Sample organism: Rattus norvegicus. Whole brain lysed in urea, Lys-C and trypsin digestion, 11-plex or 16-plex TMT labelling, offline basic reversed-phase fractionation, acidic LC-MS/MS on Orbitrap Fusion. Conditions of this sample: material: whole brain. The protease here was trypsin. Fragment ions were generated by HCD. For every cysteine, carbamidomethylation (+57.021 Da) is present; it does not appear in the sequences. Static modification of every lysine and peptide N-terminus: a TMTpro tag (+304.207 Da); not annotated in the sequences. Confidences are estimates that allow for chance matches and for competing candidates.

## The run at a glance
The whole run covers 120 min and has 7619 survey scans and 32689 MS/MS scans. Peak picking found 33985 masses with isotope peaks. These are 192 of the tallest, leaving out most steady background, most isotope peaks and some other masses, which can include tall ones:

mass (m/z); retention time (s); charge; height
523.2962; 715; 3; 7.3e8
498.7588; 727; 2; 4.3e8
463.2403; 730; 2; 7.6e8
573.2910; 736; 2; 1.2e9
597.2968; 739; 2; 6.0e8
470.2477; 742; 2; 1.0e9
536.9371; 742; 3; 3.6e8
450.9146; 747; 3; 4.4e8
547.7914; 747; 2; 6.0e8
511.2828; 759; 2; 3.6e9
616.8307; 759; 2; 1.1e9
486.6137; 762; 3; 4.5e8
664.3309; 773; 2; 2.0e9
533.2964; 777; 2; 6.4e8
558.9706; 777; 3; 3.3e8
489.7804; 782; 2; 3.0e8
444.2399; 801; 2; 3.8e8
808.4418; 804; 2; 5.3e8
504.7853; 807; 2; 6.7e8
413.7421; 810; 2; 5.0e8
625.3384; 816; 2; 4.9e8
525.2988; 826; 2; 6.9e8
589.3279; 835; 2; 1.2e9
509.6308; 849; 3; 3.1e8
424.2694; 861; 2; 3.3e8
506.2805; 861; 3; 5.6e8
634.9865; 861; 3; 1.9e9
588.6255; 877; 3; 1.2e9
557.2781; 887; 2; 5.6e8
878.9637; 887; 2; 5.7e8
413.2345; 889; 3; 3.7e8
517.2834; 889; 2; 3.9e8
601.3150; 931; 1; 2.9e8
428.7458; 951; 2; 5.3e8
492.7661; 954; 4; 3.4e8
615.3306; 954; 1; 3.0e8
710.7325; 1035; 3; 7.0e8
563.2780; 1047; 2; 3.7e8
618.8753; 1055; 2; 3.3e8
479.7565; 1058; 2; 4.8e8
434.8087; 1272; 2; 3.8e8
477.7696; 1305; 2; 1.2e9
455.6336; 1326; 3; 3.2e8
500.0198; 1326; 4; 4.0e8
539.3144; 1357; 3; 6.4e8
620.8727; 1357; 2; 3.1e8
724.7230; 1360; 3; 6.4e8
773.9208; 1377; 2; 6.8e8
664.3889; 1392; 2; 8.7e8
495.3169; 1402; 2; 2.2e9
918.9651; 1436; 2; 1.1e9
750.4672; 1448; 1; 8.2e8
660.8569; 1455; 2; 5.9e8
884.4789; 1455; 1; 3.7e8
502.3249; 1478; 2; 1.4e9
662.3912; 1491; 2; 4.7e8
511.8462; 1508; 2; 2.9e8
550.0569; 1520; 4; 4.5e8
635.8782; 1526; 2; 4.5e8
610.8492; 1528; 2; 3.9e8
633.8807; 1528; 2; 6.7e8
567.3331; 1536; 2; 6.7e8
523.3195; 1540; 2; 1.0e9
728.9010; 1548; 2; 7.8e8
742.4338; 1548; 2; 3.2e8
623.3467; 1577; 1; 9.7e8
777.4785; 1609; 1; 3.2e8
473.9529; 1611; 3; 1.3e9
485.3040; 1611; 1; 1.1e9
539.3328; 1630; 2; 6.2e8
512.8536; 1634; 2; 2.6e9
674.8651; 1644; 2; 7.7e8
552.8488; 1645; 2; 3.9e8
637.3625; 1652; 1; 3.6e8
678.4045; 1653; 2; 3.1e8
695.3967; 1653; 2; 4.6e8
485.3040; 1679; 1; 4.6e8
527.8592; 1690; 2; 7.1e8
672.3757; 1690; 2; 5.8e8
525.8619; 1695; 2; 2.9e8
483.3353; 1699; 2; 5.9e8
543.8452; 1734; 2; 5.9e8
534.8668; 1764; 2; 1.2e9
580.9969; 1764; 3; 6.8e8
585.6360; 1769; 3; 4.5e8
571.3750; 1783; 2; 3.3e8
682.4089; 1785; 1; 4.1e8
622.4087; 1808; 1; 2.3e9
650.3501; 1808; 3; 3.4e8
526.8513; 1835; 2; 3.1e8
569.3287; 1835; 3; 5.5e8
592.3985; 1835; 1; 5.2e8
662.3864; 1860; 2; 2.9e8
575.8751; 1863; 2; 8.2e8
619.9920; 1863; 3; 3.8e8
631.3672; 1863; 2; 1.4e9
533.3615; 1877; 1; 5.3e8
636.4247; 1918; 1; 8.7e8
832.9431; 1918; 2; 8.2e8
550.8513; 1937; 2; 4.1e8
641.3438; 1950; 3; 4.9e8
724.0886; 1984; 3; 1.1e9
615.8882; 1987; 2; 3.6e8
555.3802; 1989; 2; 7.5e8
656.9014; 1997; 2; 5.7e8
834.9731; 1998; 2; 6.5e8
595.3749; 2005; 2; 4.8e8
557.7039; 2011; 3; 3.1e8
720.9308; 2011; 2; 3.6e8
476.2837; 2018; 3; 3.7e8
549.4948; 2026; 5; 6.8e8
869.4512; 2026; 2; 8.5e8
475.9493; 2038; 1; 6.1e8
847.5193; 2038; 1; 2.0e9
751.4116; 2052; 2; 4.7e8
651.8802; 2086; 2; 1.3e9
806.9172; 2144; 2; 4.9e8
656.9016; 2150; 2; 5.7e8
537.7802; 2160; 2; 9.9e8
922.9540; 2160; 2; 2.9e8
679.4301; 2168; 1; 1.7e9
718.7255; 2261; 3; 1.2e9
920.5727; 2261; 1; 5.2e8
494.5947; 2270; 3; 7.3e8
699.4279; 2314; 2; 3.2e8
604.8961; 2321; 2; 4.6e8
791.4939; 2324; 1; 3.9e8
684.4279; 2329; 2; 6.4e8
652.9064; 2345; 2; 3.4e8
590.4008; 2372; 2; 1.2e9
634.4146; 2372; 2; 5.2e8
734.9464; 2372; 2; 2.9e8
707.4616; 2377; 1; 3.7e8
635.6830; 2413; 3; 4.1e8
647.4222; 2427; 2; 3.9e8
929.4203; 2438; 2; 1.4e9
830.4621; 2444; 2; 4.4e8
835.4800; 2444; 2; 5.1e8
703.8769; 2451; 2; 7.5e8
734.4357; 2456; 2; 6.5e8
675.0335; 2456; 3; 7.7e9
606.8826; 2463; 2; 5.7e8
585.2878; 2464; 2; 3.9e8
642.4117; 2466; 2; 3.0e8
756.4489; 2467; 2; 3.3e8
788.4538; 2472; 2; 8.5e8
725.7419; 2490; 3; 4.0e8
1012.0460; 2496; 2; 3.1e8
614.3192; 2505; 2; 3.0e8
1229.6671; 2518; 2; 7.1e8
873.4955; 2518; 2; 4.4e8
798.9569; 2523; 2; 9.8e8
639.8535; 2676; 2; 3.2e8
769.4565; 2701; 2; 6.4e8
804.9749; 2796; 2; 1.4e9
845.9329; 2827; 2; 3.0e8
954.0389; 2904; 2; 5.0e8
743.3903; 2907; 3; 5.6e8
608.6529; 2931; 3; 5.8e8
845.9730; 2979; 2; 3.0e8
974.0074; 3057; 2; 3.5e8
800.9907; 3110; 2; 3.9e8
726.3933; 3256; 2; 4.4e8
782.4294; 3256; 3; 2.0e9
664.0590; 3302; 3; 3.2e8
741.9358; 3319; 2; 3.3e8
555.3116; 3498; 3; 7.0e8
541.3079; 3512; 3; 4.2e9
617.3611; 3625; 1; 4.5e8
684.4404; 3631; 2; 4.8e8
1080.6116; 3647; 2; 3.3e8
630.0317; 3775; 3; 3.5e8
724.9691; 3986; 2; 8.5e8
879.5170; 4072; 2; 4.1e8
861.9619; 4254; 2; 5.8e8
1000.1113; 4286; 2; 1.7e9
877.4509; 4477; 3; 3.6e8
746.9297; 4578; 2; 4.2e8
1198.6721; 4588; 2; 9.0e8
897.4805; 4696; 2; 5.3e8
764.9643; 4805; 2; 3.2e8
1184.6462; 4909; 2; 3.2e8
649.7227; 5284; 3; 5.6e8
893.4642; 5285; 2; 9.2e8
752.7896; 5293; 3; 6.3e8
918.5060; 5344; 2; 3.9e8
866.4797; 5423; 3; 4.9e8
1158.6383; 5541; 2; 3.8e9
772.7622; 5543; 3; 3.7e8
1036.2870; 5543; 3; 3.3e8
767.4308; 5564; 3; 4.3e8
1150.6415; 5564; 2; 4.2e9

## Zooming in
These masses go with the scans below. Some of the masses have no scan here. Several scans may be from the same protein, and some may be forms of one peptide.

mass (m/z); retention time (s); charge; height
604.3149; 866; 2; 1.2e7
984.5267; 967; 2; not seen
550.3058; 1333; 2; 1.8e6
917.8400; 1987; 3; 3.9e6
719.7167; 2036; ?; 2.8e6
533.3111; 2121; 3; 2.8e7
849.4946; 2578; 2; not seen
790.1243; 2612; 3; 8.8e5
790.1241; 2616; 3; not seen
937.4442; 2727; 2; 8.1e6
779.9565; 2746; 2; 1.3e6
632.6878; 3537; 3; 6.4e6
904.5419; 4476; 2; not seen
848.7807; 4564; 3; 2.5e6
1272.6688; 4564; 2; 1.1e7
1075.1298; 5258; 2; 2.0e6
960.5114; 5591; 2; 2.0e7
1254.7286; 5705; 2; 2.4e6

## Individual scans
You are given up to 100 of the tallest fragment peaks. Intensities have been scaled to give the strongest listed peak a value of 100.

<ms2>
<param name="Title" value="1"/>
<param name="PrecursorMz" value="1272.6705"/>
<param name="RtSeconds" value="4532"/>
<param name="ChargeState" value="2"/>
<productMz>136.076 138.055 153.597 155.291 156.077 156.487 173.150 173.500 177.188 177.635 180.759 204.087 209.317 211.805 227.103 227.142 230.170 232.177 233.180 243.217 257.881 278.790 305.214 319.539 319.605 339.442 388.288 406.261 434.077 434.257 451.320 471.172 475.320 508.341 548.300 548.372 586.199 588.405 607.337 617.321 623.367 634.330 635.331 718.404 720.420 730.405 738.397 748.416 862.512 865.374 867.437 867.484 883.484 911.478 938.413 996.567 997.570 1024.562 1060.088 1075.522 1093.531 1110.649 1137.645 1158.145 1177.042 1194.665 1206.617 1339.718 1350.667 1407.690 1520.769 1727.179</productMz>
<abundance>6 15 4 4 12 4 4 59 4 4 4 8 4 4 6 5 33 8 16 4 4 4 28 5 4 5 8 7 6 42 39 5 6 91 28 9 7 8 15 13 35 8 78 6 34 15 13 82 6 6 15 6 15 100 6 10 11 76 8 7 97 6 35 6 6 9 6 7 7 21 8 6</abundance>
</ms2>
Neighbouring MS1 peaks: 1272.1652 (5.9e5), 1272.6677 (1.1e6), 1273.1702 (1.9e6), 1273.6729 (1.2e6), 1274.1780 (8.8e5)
Interpreted peaks: 911.48: b5; 1093.53: y7; 508.34: y2; 748.42: b4; 635.33: b3; 1024.56: b6; 434.26: b1; 451.32: y1; 623.37: y3; 1137.65: b7; 720.42: a4; 305.21: tag ion; 548.30: b2; 1407.69: y11; 867.44: y5; 883.48: a5; 730.41: b4-H2O; 607.34: a3; 617.32: b3-H2O; 738.40: y4; 997.57: a6 13C; 996.57: a6; 1194.67: b8; 1520.77: y12; 406.26: a1; 586.20: int(PEEDD); 1075.52: y7-H2O; 1350.67: y10; 1206.62: y8; 227.10: int(PE); 136.08: Y immonium; 471.17: int(PEED)
Rank 1: ENSIYLIGGSIPEEDDGK
Chance of being right: 0.99
Source protein: Omega-amidase NIT2 (Nit2, Q497B0)

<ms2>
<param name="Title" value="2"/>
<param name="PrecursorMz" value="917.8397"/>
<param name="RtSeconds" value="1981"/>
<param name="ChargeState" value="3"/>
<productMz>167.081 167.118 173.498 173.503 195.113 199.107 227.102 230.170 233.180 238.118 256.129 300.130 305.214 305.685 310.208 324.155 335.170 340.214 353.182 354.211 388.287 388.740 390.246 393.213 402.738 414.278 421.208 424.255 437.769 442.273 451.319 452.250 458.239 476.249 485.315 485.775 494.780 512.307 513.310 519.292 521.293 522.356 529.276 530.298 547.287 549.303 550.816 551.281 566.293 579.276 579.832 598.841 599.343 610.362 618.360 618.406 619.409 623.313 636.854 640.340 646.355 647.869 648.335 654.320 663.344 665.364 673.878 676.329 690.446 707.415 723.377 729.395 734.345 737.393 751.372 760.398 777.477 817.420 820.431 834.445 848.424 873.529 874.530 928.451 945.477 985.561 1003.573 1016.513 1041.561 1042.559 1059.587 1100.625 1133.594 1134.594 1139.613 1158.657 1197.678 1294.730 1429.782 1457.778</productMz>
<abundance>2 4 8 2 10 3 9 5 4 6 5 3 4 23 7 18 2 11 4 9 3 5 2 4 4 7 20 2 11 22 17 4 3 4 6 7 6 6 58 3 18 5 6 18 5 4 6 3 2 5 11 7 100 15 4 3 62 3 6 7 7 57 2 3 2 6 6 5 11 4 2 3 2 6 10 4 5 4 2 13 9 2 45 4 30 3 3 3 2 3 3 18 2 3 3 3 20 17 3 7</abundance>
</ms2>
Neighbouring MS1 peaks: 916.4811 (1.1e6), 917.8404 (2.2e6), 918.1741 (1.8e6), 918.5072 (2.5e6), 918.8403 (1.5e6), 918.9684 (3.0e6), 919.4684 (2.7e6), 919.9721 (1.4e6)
Interpreted peaks: 599.34: y9++; 619.41: y3; 513.31: b2; 647.87: y10++; 874.53: y6; 305.69: b3++; 442.27: b1; 421.21: int(PPPE); 1197.68: y9; 521.29: b8-H2O++; 1100.63: y8; 530.30: b8++; 324.16: int(PPE); 451.32: y1; 1294.73: y10; 610.36: b3; 437.77: y6++; 579.83: b9++; 690.45: y4; 195.11: int(PP); 227.10: int(PE); 354.21: b4++; 414.28: a1; 485.78: b7-H2O++; 1457.78: b12; 310.21: y3++; 238.12: int(PSA-H2O); 665.36: b11++; 636.85: b10++; 494.78: b7++; 550.82: y8++; 485.32: a2; 256.13: int(PSA); 547.29: int(PPPPSA); 579.28: int(PPEPSA); 522.36: y2; 777.48: y5; 167.12: int(PP-CO); 305.21: tag ion; 452.25: int(PPSAV); 549.30: int(PPPSAV); 476.25: int(PPPPS); 707.42: b4; 402.74: b5++; 353.18: int(PPSA); 1158.66: b9; 199.11: int(PE-CO); 729.40: b12++; 1003.57: y7; 1059.59: b8; 300.13: int(NGQ); 1429.78: a12; 985.56: y7-H2O; 566.29: int(PPSAVN)
Rank 1: HAPPPPSAVNGQPPPEPSAPAK
Chance of being right: 0.99
Source protein: La ribonucleoprotein 1, translational regulator (Larp1, A0A8I6GJC3)

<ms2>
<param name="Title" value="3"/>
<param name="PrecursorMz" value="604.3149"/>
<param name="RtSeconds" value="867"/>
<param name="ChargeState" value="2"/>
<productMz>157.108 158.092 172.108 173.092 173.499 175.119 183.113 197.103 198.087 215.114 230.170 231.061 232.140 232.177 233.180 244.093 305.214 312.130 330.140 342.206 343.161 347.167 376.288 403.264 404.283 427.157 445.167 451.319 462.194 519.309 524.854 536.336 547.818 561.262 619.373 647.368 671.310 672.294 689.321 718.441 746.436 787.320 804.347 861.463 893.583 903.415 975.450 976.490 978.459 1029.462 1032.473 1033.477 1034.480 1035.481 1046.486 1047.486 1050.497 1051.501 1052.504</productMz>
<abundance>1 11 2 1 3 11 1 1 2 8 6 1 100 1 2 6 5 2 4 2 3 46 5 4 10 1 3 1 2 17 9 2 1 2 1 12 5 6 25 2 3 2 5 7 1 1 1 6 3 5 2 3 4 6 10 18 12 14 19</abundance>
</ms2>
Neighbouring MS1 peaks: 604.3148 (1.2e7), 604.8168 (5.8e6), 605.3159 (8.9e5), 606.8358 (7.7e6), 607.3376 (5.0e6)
Interpreted peaks: 232.14: y2; 347.17: y3; 689.32: y6; 519.31: b2; 647.37: b3; 175.12: y1; 158.09: y1-NH3; 404.28: b1; 215.11: y2-NH3; 861.46: b5; 976.49: b6; 244.09: int(DQ); 672.29: y6-NH3; 376.29: a1; 671.31: y6-H2O; 804.35: y7; 305.21: tag ion; 330.14: y3-NH3; 746.44: b4; 445.17: y4-NH3; 343.16: int(DQV); 462.19: y4; 561.26: y5; 787.32: y7-NH3; 718.44: a4; 619.37: a3; 231.06: int(DD); 157.11: y1-H2O
Rank 1: VDQVDDGR
Chance of being right: 0.99
Source protein: Sad1 and UNC84 domain containing 1 (Sun1, A0A8I6A5F2)

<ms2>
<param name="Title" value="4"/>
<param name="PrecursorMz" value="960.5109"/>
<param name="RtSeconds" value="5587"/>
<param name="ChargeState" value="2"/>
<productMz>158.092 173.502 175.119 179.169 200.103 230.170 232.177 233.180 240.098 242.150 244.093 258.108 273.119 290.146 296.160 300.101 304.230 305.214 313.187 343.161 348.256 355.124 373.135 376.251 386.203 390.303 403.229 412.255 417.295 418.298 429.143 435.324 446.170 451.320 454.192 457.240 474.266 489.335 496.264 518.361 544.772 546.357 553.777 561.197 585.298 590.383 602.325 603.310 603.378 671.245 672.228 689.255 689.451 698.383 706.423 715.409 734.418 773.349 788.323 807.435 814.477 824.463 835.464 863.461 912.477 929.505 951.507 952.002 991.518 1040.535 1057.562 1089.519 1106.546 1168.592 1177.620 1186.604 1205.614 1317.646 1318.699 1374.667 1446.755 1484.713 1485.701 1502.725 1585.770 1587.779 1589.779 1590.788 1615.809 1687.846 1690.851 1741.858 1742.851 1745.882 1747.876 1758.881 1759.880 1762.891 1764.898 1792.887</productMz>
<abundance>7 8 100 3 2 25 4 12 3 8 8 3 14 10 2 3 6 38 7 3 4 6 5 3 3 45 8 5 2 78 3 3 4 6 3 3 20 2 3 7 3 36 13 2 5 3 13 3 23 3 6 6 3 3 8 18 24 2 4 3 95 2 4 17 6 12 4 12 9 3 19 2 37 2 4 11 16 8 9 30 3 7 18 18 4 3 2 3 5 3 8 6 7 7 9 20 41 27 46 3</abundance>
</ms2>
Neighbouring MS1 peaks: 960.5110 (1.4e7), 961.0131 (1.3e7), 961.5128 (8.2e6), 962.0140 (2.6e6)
Interpreted peaks: 175.12: y1; 814.48: y7; 418.30: b1; 390.30: a1; 305.21: tag ion; 1106.55: b7; 546.36: b2; 1374.67: y12; 734.42: b4; 603.38: b3; 474.27: y4; 1057.56: y9; 715.41: y6; 1485.70: y13-NH3; 1502.73: y13; 863.46: b5; 1205.61: b8; 273.12: y2-NH3; 602.33: y5; 929.51: y8; 952.00: precursor-NH3++; 1186.60: y10; 290.15: y2; 991.52: b6; 1318.70: b9; 403.23: y3; 1317.65: y11; 244.09: int(QD); 706.42: a4; 242.15: int(LQ); 158.09: y1-NH3; 313.19: int(LQA); 1484.71: y13-H2O; 518.36: a2; 355.12: int(EQD-H2O); 912.48: y8-NH3; 585.30: y5-NH3; 373.14: int(EQD); 412.26: int(VLQA); 1177.62: a8; 951.51: precursor-H2O++; 446.17: int(QGME); 835.46: a5; 1040.54: y9-NH3; 343.16: int(QDV); 258.11: int(EQ); 698.38: y6-NH3; 240.10: int(EQ-H2O); 386.20: y3-NH3; 1446.76: b10; 457.24: y4-NH3; 1089.52: b7-NH3; 200.10: int(QA); 1168.59: y10-H2O
Rank 1: LQGMEQDVLQAIDR
Chance of being right: 0.99
Source protein: NCK interacting protein with SH3 domain (Nckipsd, D3ZWX4)

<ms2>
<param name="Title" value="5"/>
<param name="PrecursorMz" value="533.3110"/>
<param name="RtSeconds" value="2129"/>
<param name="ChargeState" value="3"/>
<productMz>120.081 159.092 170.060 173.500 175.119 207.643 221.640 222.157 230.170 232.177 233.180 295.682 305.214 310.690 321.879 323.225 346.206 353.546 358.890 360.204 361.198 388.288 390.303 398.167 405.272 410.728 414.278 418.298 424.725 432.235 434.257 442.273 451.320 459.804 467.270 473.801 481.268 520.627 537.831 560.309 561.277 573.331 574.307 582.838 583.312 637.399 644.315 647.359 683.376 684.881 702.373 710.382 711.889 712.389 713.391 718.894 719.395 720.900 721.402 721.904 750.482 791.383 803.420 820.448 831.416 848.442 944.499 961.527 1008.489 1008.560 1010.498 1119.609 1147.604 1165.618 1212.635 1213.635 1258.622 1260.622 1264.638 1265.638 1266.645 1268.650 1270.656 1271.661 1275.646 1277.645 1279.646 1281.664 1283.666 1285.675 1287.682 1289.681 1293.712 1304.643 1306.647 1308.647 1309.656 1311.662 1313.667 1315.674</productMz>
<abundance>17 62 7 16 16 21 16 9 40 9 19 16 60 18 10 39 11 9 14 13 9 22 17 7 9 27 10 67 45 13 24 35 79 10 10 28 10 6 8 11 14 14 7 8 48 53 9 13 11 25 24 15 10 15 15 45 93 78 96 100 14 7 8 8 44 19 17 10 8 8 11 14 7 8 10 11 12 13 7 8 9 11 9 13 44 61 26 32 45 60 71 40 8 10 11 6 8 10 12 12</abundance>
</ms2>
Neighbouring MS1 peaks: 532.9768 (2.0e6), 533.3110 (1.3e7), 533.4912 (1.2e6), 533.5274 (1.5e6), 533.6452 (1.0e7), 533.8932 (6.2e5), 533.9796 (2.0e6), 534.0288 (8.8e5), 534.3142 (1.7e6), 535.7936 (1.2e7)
Interpreted peaks: 719.40: b3; 451.32: y1; 159.09: W immonium; 305.21: tag ion; 637.40: y2; 424.73: b4++; 831.42: b4-NH3; 434.26: b1; 702.37: b3-NH3; 848.44: b4; 310.69: y2-NH3++; 944.50: b5-NH3; 295.68: b2++; 750.48: y3; 573.33: b2-NH3; 1119.61: a6; 360.20: b3++; 961.53: b5; 481.27: b5++; 1008.56: y5; 820.45: a4; 582.84: y6++; 574.31: b6++; 1147.60: b6
Rank 1: EREELWK
Chance of being right: 0.99
Source protein: a variant or close relative of Serine/threonine-protein phosphatase 2A 56 kDa regulatory subunit beta isoform (Ppp2r5b, Q80W83)

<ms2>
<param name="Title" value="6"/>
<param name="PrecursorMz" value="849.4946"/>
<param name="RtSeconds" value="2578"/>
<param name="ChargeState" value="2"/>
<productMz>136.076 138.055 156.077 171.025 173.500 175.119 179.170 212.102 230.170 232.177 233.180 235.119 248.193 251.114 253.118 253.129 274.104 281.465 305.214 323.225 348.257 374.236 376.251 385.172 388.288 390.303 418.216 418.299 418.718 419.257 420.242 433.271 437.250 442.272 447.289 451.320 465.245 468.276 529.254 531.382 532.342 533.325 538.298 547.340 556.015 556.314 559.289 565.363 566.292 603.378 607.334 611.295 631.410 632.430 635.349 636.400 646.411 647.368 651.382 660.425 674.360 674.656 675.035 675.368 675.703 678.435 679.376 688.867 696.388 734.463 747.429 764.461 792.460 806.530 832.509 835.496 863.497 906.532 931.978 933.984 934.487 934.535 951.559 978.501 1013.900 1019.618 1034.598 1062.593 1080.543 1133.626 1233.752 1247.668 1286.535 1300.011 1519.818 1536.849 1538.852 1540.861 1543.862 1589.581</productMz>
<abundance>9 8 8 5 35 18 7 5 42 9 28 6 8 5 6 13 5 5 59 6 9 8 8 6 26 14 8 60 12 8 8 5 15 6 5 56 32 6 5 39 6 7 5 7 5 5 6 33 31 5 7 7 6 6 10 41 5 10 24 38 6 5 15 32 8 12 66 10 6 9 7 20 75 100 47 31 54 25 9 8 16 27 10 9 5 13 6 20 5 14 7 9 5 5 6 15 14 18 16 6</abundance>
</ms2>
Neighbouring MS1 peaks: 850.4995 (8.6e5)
Interpreted peaks: 792.46: b4; 679.38: b3; 305.21: tag ion; 451.32: y1; 863.50: b5; 636.40: y3; 565.36: y2; 465.25: b1; 566.29: b2; 835.50: y5; 934.54: b6; 906.53: y6; 651.38: a3; 764.46: y4; 1062.59: b7; 437.25: a1; 1133.63: b8; 1019.62: y7; 1247.67: b9; 1233.75: y9; 747.43: y4-NH3; 1034.60: a7; 538.30: a2
Rank 1: CTLLAAQANK
Chance of being right: 0.99
Source protein: Ankyrin repeat and FYVE domain containing 1 (Ankfy1, A0A8I5Y6Q8)

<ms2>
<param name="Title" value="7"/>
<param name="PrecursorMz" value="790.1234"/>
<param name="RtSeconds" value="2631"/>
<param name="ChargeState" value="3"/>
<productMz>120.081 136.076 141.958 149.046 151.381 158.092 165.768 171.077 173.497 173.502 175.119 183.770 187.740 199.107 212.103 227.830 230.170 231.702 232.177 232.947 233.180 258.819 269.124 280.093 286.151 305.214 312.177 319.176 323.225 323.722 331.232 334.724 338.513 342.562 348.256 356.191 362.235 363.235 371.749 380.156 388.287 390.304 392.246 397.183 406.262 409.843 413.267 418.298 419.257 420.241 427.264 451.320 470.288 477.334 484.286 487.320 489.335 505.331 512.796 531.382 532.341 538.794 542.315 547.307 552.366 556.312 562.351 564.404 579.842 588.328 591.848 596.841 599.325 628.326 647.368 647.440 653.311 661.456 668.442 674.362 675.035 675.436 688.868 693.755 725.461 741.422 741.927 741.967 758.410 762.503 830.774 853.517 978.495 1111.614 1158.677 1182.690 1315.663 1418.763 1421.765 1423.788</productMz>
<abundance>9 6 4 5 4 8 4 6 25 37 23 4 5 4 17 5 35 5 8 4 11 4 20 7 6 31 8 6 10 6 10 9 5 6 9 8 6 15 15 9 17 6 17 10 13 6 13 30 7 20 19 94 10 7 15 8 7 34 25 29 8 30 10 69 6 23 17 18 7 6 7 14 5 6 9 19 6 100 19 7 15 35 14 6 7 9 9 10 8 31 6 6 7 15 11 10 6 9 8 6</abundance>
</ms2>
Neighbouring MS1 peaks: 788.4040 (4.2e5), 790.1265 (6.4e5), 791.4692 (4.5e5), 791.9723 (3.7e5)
Interpreted peaks: 661.46: y3; 451.32: y1; 547.31: b8-H2O++; 762.50: y4; 305.21: tag ion; 418.30: b1; 531.38: b2; 512.80: b7++; 556.31: b8++; 269.12: int(PNG); 427.26: b5++; 668.44: b3; 564.40: y2; 212.10: int(PN); 363.24: b4++; 484.29: b6++; 1111.61: b8; 596.84: b9-H2O++; 1158.68: y8; 397.18: int(PNGQ); 331.23: y3++; 334.72: b3++; 725.46: b4; 579.84: y8++; 390.30: a1; 853.52: b5; 199.11: int(TP)
Rank 1: LLHGQNGSVPNGQTPLK
Chance of being right: 0.99
Source protein: KIAA0319 like (Kiaa0319l, A0A8I6APE1)

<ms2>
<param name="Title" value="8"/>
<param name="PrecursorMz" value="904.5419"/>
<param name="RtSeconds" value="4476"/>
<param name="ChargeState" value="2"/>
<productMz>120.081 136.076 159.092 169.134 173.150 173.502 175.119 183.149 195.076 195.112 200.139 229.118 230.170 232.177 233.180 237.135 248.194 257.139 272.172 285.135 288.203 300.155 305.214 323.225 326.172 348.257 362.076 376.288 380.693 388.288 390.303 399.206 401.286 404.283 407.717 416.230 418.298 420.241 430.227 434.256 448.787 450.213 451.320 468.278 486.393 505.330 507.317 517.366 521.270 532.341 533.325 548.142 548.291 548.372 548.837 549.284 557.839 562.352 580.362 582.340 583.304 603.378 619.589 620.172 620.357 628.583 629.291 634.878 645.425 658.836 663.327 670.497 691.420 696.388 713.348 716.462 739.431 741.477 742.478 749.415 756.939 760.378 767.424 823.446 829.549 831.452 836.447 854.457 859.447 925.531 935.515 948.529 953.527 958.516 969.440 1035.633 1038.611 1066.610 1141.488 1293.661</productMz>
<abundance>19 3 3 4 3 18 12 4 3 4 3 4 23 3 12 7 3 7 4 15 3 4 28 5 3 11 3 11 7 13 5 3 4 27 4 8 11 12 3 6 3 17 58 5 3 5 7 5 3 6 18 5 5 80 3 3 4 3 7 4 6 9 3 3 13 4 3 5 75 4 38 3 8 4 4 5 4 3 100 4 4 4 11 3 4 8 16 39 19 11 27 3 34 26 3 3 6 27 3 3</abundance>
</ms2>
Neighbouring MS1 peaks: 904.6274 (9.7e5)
Interpreted peaks: 742.48: y4; 548.37: y2; 645.43: y3; 451.32: y1; 854.46: b5; 953.53: b6; 305.21: tag ion; 935.52: b6-H2O; 1066.61: b7; 404.28: b1; 120.08: F immonium; 533.33: b2; 836.45: b5-H2O; 620.36: b3; 925.53: a6; 767.42: b4; 376.29: a1; 1038.61: a7; 505.33: a2; 739.43: a4; 749.42: b4-H2O; 195.11: int(PP)
Rank 1: VESFSVIPPPK
Chance of being right: 0.99
Source protein: K Homology domain-containing protein (Ankhd1, A0ABK0LAD1)

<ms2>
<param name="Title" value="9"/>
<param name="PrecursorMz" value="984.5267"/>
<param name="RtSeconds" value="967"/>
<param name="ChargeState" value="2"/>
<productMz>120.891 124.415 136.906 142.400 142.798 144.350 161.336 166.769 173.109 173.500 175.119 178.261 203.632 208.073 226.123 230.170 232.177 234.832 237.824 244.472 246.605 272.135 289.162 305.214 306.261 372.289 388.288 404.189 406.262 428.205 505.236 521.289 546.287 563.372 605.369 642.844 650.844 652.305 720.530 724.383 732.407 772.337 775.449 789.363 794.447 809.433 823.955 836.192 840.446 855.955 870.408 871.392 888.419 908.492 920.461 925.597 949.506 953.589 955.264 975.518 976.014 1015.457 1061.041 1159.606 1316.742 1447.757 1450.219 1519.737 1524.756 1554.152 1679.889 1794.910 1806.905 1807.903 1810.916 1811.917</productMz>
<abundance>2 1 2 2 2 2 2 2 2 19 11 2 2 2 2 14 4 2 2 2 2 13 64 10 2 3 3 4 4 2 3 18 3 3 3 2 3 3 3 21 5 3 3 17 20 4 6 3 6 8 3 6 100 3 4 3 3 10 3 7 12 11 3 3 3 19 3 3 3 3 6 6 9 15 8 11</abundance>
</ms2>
Interpreted peaks: 289.16: y2; 724.38: y9++; 1447.76: y9; 521.29: b2; 789.36: y6; 272.14: y2-NH3; 976.01: precursor-NH3++; 1015.46: y8; 175.12: y1; 305.21: tag ion; 953.59: b3; 975.52: precursor-H2O++; 1679.89: b9; 840.45: b9++; 732.41: b7++; 404.19: y3; 406.26: b1; 505.24: y4; 772.34: y6-NH3; 925.60: a3; 652.31: y5; 1316.74: b6
Rank 1: TDKPEHFTDNR
Chance of being right: 0.99
Source protein: Tyrosine-protein phosphatase non-receptor type substrate 1 (Sirpa, P97710)

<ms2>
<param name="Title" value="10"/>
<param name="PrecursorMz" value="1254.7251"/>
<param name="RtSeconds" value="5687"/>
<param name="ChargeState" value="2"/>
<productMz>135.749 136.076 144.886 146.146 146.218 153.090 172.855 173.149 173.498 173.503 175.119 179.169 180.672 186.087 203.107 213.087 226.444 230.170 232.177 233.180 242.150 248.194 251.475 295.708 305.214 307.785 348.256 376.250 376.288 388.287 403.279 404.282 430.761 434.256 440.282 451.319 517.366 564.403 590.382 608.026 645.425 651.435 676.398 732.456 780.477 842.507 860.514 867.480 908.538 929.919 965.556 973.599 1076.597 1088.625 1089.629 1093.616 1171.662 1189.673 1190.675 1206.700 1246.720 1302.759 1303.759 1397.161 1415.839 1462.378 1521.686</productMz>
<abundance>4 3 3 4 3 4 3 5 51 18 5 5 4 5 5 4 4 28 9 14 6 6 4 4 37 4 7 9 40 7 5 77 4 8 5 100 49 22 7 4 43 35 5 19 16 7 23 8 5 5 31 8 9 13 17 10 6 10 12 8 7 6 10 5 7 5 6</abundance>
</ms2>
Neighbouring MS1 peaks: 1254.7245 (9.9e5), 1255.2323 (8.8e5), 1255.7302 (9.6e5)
Interpreted peaks: 451.32: y1; 404.28: b1; 517.37: b2; 645.43: b3; 376.29: a1; 305.21: tag ion; 651.44: y3; 965.56: y6; 860.51: b5; 564.40: y2; 732.46: b4; 1089.63: b7 13C; 780.48: y4; 1088.63: b7; 1190.68: b8 13C; 1093.62: y7; 1189.67: b8; 1076.60: y7-NH3; 973.60: b6; 1206.70: y8; 1415.84: b10; 842.51: b5-H2O; 242.15: int(LQ); 1302.76: b9; 1171.66: b8-H2O; 186.09: int(QG); 908.54: y5
Rank 1: VLQSQLDTLLQGQESIK
Chance of being right: 0.99
Source protein: Tripartite motif-containing protein 2 (Trim2, D3ZQG6)

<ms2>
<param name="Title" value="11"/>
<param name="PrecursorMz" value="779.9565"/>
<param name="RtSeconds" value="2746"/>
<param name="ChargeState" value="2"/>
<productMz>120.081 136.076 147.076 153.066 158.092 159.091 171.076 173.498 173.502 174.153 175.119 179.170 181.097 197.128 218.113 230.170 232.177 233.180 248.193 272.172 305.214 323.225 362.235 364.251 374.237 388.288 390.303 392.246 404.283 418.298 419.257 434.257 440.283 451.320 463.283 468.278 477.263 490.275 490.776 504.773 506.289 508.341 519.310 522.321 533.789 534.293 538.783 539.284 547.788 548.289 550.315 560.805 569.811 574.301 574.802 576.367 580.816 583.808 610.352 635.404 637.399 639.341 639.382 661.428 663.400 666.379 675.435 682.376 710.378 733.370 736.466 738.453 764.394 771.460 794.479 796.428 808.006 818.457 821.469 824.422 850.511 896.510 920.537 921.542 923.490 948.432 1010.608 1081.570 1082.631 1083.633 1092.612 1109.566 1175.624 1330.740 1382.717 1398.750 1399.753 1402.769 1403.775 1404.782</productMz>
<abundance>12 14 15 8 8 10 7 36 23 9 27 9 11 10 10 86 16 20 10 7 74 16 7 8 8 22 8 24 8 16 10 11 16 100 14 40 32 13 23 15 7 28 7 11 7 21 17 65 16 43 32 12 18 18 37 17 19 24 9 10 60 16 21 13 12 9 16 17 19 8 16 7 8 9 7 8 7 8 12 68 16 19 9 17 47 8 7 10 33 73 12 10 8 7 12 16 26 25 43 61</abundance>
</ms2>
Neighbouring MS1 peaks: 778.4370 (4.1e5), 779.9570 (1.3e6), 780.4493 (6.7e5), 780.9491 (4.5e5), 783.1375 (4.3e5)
Interpreted peaks: 451.32: y1; 305.21: tag ion; 550.32: b3; 508.34: y2; 392.25: b1; 639.38: y3; 821.47: b6; 663.40: b4; 522.32: a3; 635.40: a4; 920.54: b7; 364.25: a1; 738.45: y4
Rank 1: SGTIGTVMGK
Chance of being right: 0.90
Source protein: Gasdermin E (Gsdme, F1MAG0)

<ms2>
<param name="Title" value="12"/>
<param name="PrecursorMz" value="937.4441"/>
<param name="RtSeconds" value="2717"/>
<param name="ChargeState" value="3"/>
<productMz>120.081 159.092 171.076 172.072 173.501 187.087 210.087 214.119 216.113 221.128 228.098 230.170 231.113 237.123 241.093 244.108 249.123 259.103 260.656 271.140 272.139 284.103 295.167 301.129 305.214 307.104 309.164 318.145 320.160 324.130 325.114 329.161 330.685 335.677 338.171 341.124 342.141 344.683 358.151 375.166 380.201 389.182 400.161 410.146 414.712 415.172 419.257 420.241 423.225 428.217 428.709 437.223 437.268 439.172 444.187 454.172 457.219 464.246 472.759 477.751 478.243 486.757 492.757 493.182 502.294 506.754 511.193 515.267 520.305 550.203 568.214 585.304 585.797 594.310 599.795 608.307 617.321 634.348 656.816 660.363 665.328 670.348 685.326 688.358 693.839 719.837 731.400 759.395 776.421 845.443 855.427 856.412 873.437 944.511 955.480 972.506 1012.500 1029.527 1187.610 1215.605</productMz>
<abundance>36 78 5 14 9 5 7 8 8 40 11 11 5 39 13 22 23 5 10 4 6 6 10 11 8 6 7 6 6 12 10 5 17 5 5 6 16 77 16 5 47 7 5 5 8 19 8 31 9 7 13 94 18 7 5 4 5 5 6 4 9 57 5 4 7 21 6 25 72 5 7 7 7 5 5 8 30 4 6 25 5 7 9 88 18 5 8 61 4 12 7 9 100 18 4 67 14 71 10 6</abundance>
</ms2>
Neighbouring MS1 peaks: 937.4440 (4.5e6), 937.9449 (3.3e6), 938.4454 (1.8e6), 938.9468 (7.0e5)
Interpreted peaks: -
Rank 1: no reliable match

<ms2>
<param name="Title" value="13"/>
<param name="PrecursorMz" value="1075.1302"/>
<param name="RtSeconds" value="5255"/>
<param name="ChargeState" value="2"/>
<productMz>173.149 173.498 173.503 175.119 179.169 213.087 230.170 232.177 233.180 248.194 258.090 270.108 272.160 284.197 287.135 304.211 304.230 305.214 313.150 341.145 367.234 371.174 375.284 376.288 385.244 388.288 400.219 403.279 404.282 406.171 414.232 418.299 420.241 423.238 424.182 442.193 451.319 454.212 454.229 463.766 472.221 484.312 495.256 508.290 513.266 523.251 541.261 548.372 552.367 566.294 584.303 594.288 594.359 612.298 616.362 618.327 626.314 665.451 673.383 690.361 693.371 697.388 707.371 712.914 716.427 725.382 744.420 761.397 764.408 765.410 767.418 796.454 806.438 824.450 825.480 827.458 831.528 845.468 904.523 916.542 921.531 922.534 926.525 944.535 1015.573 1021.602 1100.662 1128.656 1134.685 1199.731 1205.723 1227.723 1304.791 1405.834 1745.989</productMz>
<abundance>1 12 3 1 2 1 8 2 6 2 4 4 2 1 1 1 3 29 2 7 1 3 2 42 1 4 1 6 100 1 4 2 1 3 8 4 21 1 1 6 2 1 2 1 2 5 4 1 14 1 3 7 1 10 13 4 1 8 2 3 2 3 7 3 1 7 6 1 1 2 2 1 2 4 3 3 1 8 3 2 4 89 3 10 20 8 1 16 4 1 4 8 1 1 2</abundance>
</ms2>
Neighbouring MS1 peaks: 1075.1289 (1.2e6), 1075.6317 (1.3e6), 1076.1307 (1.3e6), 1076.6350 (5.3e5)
Interpreted peaks: 404.28: b1; 922.53: y5; 376.29: a1; 305.21: tag ion; 451.32: y1; 1015.57: b8; 1128.66: b9; 552.37: y2; 616.36: b3; 944.54: b7; 845.47: b6; 1227.72: b10; 665.45: y3; 1021.60: y6; 341.15: int(PDGA); 744.42: b5; 1205.72: y8; 1134.69: y7; 442.19: int(PDGAT); 258.09: int(PC); 541.26: int(PDGATV); 270.11: int(PDG); 371.17: int(PCL); 825.48: y4; 926.53: b7-H2O; 904.52: y5-H2O; 827.46: b6-H2O; 673.38: b4; 472.22: int(PCLT); 272.16: int(ATV); 1745.99: y14; 916.54: a7; 284.20: int(VAL); 716.43: a5; 1304.79: y9; 1100.66: a9; 1199.73: a10; 213.09: int(PD); 385.24: int(TVAL); 594.36: y8-H2O++; 1405.83: y10
Rank 1: VPDGATVALVPCLTK
Chance of being right: 0.99
Source protein: Plexin-B1 (Plxnb1, D3ZDX5)

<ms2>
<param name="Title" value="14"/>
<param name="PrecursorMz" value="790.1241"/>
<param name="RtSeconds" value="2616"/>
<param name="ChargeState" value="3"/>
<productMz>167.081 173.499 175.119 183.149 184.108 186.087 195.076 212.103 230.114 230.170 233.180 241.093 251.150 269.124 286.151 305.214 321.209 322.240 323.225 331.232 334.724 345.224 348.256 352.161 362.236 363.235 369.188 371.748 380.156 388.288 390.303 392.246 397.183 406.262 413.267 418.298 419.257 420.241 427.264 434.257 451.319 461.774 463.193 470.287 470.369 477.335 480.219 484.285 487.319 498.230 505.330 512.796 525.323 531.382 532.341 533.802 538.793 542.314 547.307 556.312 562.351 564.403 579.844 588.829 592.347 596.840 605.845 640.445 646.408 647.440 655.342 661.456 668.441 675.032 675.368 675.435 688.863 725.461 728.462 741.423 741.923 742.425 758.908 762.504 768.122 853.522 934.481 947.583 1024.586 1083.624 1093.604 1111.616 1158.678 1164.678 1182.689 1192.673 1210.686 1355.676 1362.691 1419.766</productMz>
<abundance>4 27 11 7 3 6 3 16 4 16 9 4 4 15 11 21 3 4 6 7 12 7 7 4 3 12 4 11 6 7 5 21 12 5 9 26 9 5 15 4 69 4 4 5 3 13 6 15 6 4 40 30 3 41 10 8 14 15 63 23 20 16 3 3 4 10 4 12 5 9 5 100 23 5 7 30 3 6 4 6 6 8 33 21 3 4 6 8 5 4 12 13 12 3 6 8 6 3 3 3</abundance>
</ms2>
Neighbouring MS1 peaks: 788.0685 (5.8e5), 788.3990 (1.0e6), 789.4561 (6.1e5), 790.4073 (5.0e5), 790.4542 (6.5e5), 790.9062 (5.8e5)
Same precursor as scan 7 and at about the same time. Shared peaks include that scan's b8++, y1, y2, y3, y3++, y4, y8 and y8++.
Interpreted peaks: 661.46: y3; 451.32: y1; 547.31: b8-H2O++; 531.38: b2; 512.80: b7++; 418.30: b1; 668.44: b3; 556.31: b8++; 305.21: tag ion; 762.50: y4; 212.10: int(PN); 564.40: y2; 269.12: int(PNG); 427.26: b5++; 484.29: b6++; 1111.62: b8; 640.45: a3; 1093.60: b8-H2O; 1158.68: y8; 397.18: int(PNGQ); 334.72: b3++; 363.24: b4++; 596.84: b9-H2O++; 1192.67: b9-H2O; 947.58: y6; 331.23: y3++; 1182.69: a9; 186.09: int(GQ); 1210.69: b9; 725.46: b4; 1024.59: b7; 390.30: a1; 853.52: b5; 251.15: int(LH); 1083.62: a8; 230.11: int(QT); 605.85: b9++; 498.23: int(PNGQT); 579.84: y8++; 184.11: int(PN-CO)
Rank 1: LLHGQNGSVPNGQTPLK
Chance of being right: 0.99
Source protein: KIAA0319 like (Kiaa0319l, A0A8I6APE1)

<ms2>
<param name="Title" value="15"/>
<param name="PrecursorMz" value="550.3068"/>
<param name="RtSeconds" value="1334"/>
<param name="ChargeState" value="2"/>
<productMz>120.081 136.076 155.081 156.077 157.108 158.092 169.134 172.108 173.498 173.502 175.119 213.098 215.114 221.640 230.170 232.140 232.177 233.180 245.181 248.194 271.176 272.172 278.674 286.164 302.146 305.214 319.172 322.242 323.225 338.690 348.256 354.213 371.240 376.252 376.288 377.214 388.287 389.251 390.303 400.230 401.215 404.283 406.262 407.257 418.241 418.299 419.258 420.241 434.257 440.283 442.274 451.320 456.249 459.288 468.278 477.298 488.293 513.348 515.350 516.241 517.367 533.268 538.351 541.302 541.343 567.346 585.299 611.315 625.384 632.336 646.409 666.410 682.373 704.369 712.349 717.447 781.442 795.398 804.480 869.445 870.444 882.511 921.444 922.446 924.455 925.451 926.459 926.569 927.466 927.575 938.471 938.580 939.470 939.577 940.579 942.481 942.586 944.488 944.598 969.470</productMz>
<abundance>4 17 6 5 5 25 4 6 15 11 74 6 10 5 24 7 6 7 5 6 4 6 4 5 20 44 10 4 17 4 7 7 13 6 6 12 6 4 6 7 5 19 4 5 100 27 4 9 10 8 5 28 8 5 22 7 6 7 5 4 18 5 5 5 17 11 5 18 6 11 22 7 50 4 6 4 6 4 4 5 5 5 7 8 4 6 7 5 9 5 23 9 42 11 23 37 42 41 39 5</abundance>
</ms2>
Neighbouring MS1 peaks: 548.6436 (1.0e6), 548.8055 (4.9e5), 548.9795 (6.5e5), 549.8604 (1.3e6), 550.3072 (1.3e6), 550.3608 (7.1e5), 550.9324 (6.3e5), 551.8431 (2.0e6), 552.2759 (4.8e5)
Interpreted peaks: 418.24: y4; 175.12: y1; 682.37: b3; 305.21: tag ion; 158.09: y1-NH3; 468.28: b1; 302.15: y3-NH3; 136.08: Y immonium; 567.35: b2; 632.34: y6; 319.17: y3; 215.11: y2-NH3; 440.28: a1; 232.14: y2; 400.23: y4-H2O; 781.44: b4; 157.11: y1-H2O; 541.30: precursor-H2O++; 401.22: y4-NH3; 533.27: y5; 516.24: y5-NH3
Rank 1: YVDVSGR
Chance of being right: 0.99
Source protein: Teneurin transmembrane protein 1 (Tenm1, A0ABK0LR19)

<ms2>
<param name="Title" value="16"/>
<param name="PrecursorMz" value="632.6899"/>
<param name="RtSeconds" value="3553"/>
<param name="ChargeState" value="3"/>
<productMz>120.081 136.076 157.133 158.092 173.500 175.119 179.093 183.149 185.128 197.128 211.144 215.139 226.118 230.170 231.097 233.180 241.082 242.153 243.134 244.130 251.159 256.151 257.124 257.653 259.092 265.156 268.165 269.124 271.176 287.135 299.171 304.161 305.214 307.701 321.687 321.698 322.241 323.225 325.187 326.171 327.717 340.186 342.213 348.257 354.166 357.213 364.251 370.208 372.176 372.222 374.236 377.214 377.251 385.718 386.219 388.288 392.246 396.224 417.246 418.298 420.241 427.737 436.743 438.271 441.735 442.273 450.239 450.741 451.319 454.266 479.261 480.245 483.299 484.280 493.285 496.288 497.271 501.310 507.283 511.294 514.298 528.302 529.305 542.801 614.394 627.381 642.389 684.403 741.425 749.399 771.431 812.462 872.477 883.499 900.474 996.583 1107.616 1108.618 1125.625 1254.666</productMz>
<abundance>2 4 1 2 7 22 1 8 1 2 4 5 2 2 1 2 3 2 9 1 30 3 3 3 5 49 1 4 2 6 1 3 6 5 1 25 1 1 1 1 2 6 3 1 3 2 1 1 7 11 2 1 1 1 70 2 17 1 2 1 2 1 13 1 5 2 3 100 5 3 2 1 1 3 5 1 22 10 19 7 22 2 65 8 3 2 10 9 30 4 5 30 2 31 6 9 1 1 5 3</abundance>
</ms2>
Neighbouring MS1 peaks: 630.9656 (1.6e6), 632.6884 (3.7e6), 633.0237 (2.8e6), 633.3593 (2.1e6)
Interpreted peaks: 450.74: b5++; 386.22: b4++; 529.31: b2; 265.16: b2++; 883.50: y9; 741.43: y7; 812.46: y8; 321.70: b3++; 514.30: y4; 175.12: y1; 497.27: y4-NH3; 507.28: b6++; 392.25: b1; 501.31: a2; 642.39: b3; 243.13: int(LE); 996.58: y10; 684.40: y6; 183.15: int(IP-CO); 542.80: b7++; 372.18: int(LEE); 511.29: b2-H2O; 287.14: y2-NH3; 305.21: tag ion; 340.19: int(PIE); 900.47: b5; 259.09: int(EE); 771.43: b4; 215.14: int(LE-CO); 1125.63: y11; 441.74: b5-H2O++; 211.14: int(IP); 1254.67: y12; 257.12: int(AAGG); 614.39: a3; 304.16: y2; 256.15: b2-H2O++; 354.17: int(LEE-H2O); 257.65: y4++; 241.08: int(EE-H2O); 627.38: y5; 158.09: y1-NH3; 417.25: y3; 872.48: a5; 1108.62: y11-H2O 13C; 377.21: b4-H2O++; 157.13: int(LA-CO); 325.19: int(GGIP); 364.25: a1; 185.13: int(LA); 496.29: y4-H2O; 231.10: int(EE-CO); 299.17: int(AGGI); 268.17: int(GIP); 1107.62: y11-H2O
Rank 1: SHLEELAAGGIPIER
Chance of being right: 0.99
Source protein: Tuberin (Tsc2, P49816)

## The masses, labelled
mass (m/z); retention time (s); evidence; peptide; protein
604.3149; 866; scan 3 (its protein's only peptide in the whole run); VDQVDDGR; Sun1 (rests on one peptide)
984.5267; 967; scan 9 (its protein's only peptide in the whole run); TDKPEHFTDNR; Sirpa (rests on one peptide)
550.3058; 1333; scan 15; YVDVSGR; Tenm1
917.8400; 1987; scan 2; HAPPPPSAVNGQPPPEPSAPAK; Larp1
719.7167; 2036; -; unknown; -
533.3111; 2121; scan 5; EREELWK; a variant or close relative of Ppp2r5b
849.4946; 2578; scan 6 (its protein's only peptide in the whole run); CTLLAAQANK; Ankfy1 (rests on one peptide)
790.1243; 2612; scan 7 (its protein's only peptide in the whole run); LLHGQNGSVPNGQTPLK; KIAA0319 like (A0A8I6APE1) (rests on one peptide)
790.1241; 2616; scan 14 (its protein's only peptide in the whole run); LLHGQNGSVPNGQTPLK; KIAA0319 like (A0A8I6APE1) (rests on one peptide)
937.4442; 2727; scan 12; unknown; -
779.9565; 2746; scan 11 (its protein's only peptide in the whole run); SGTIGTVMGK; Gsdme (rests on one peptide)
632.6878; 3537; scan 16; SHLEELAAGGIPIER; Tsc2
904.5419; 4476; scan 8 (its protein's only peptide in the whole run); VESFSVIPPPK; Ankhd1 (rests on one peptide)
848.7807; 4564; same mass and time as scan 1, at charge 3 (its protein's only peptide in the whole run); ENSIYLIGGSIPEEDDGK; Nit2 (rests on one peptide)
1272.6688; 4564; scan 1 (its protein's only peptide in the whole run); ENSIYLIGGSIPEEDDGK; Nit2 (rests on one peptide)
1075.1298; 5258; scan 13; VPDGATVALVPCLTK; Plxnb1
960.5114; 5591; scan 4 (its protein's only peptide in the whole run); LQGMEQDVLQAIDR; Nckipsd (rests on one peptide)
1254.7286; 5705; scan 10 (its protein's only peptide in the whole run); VLQSQLDTLLQGQESIK; Trim2 (rests on one peptide)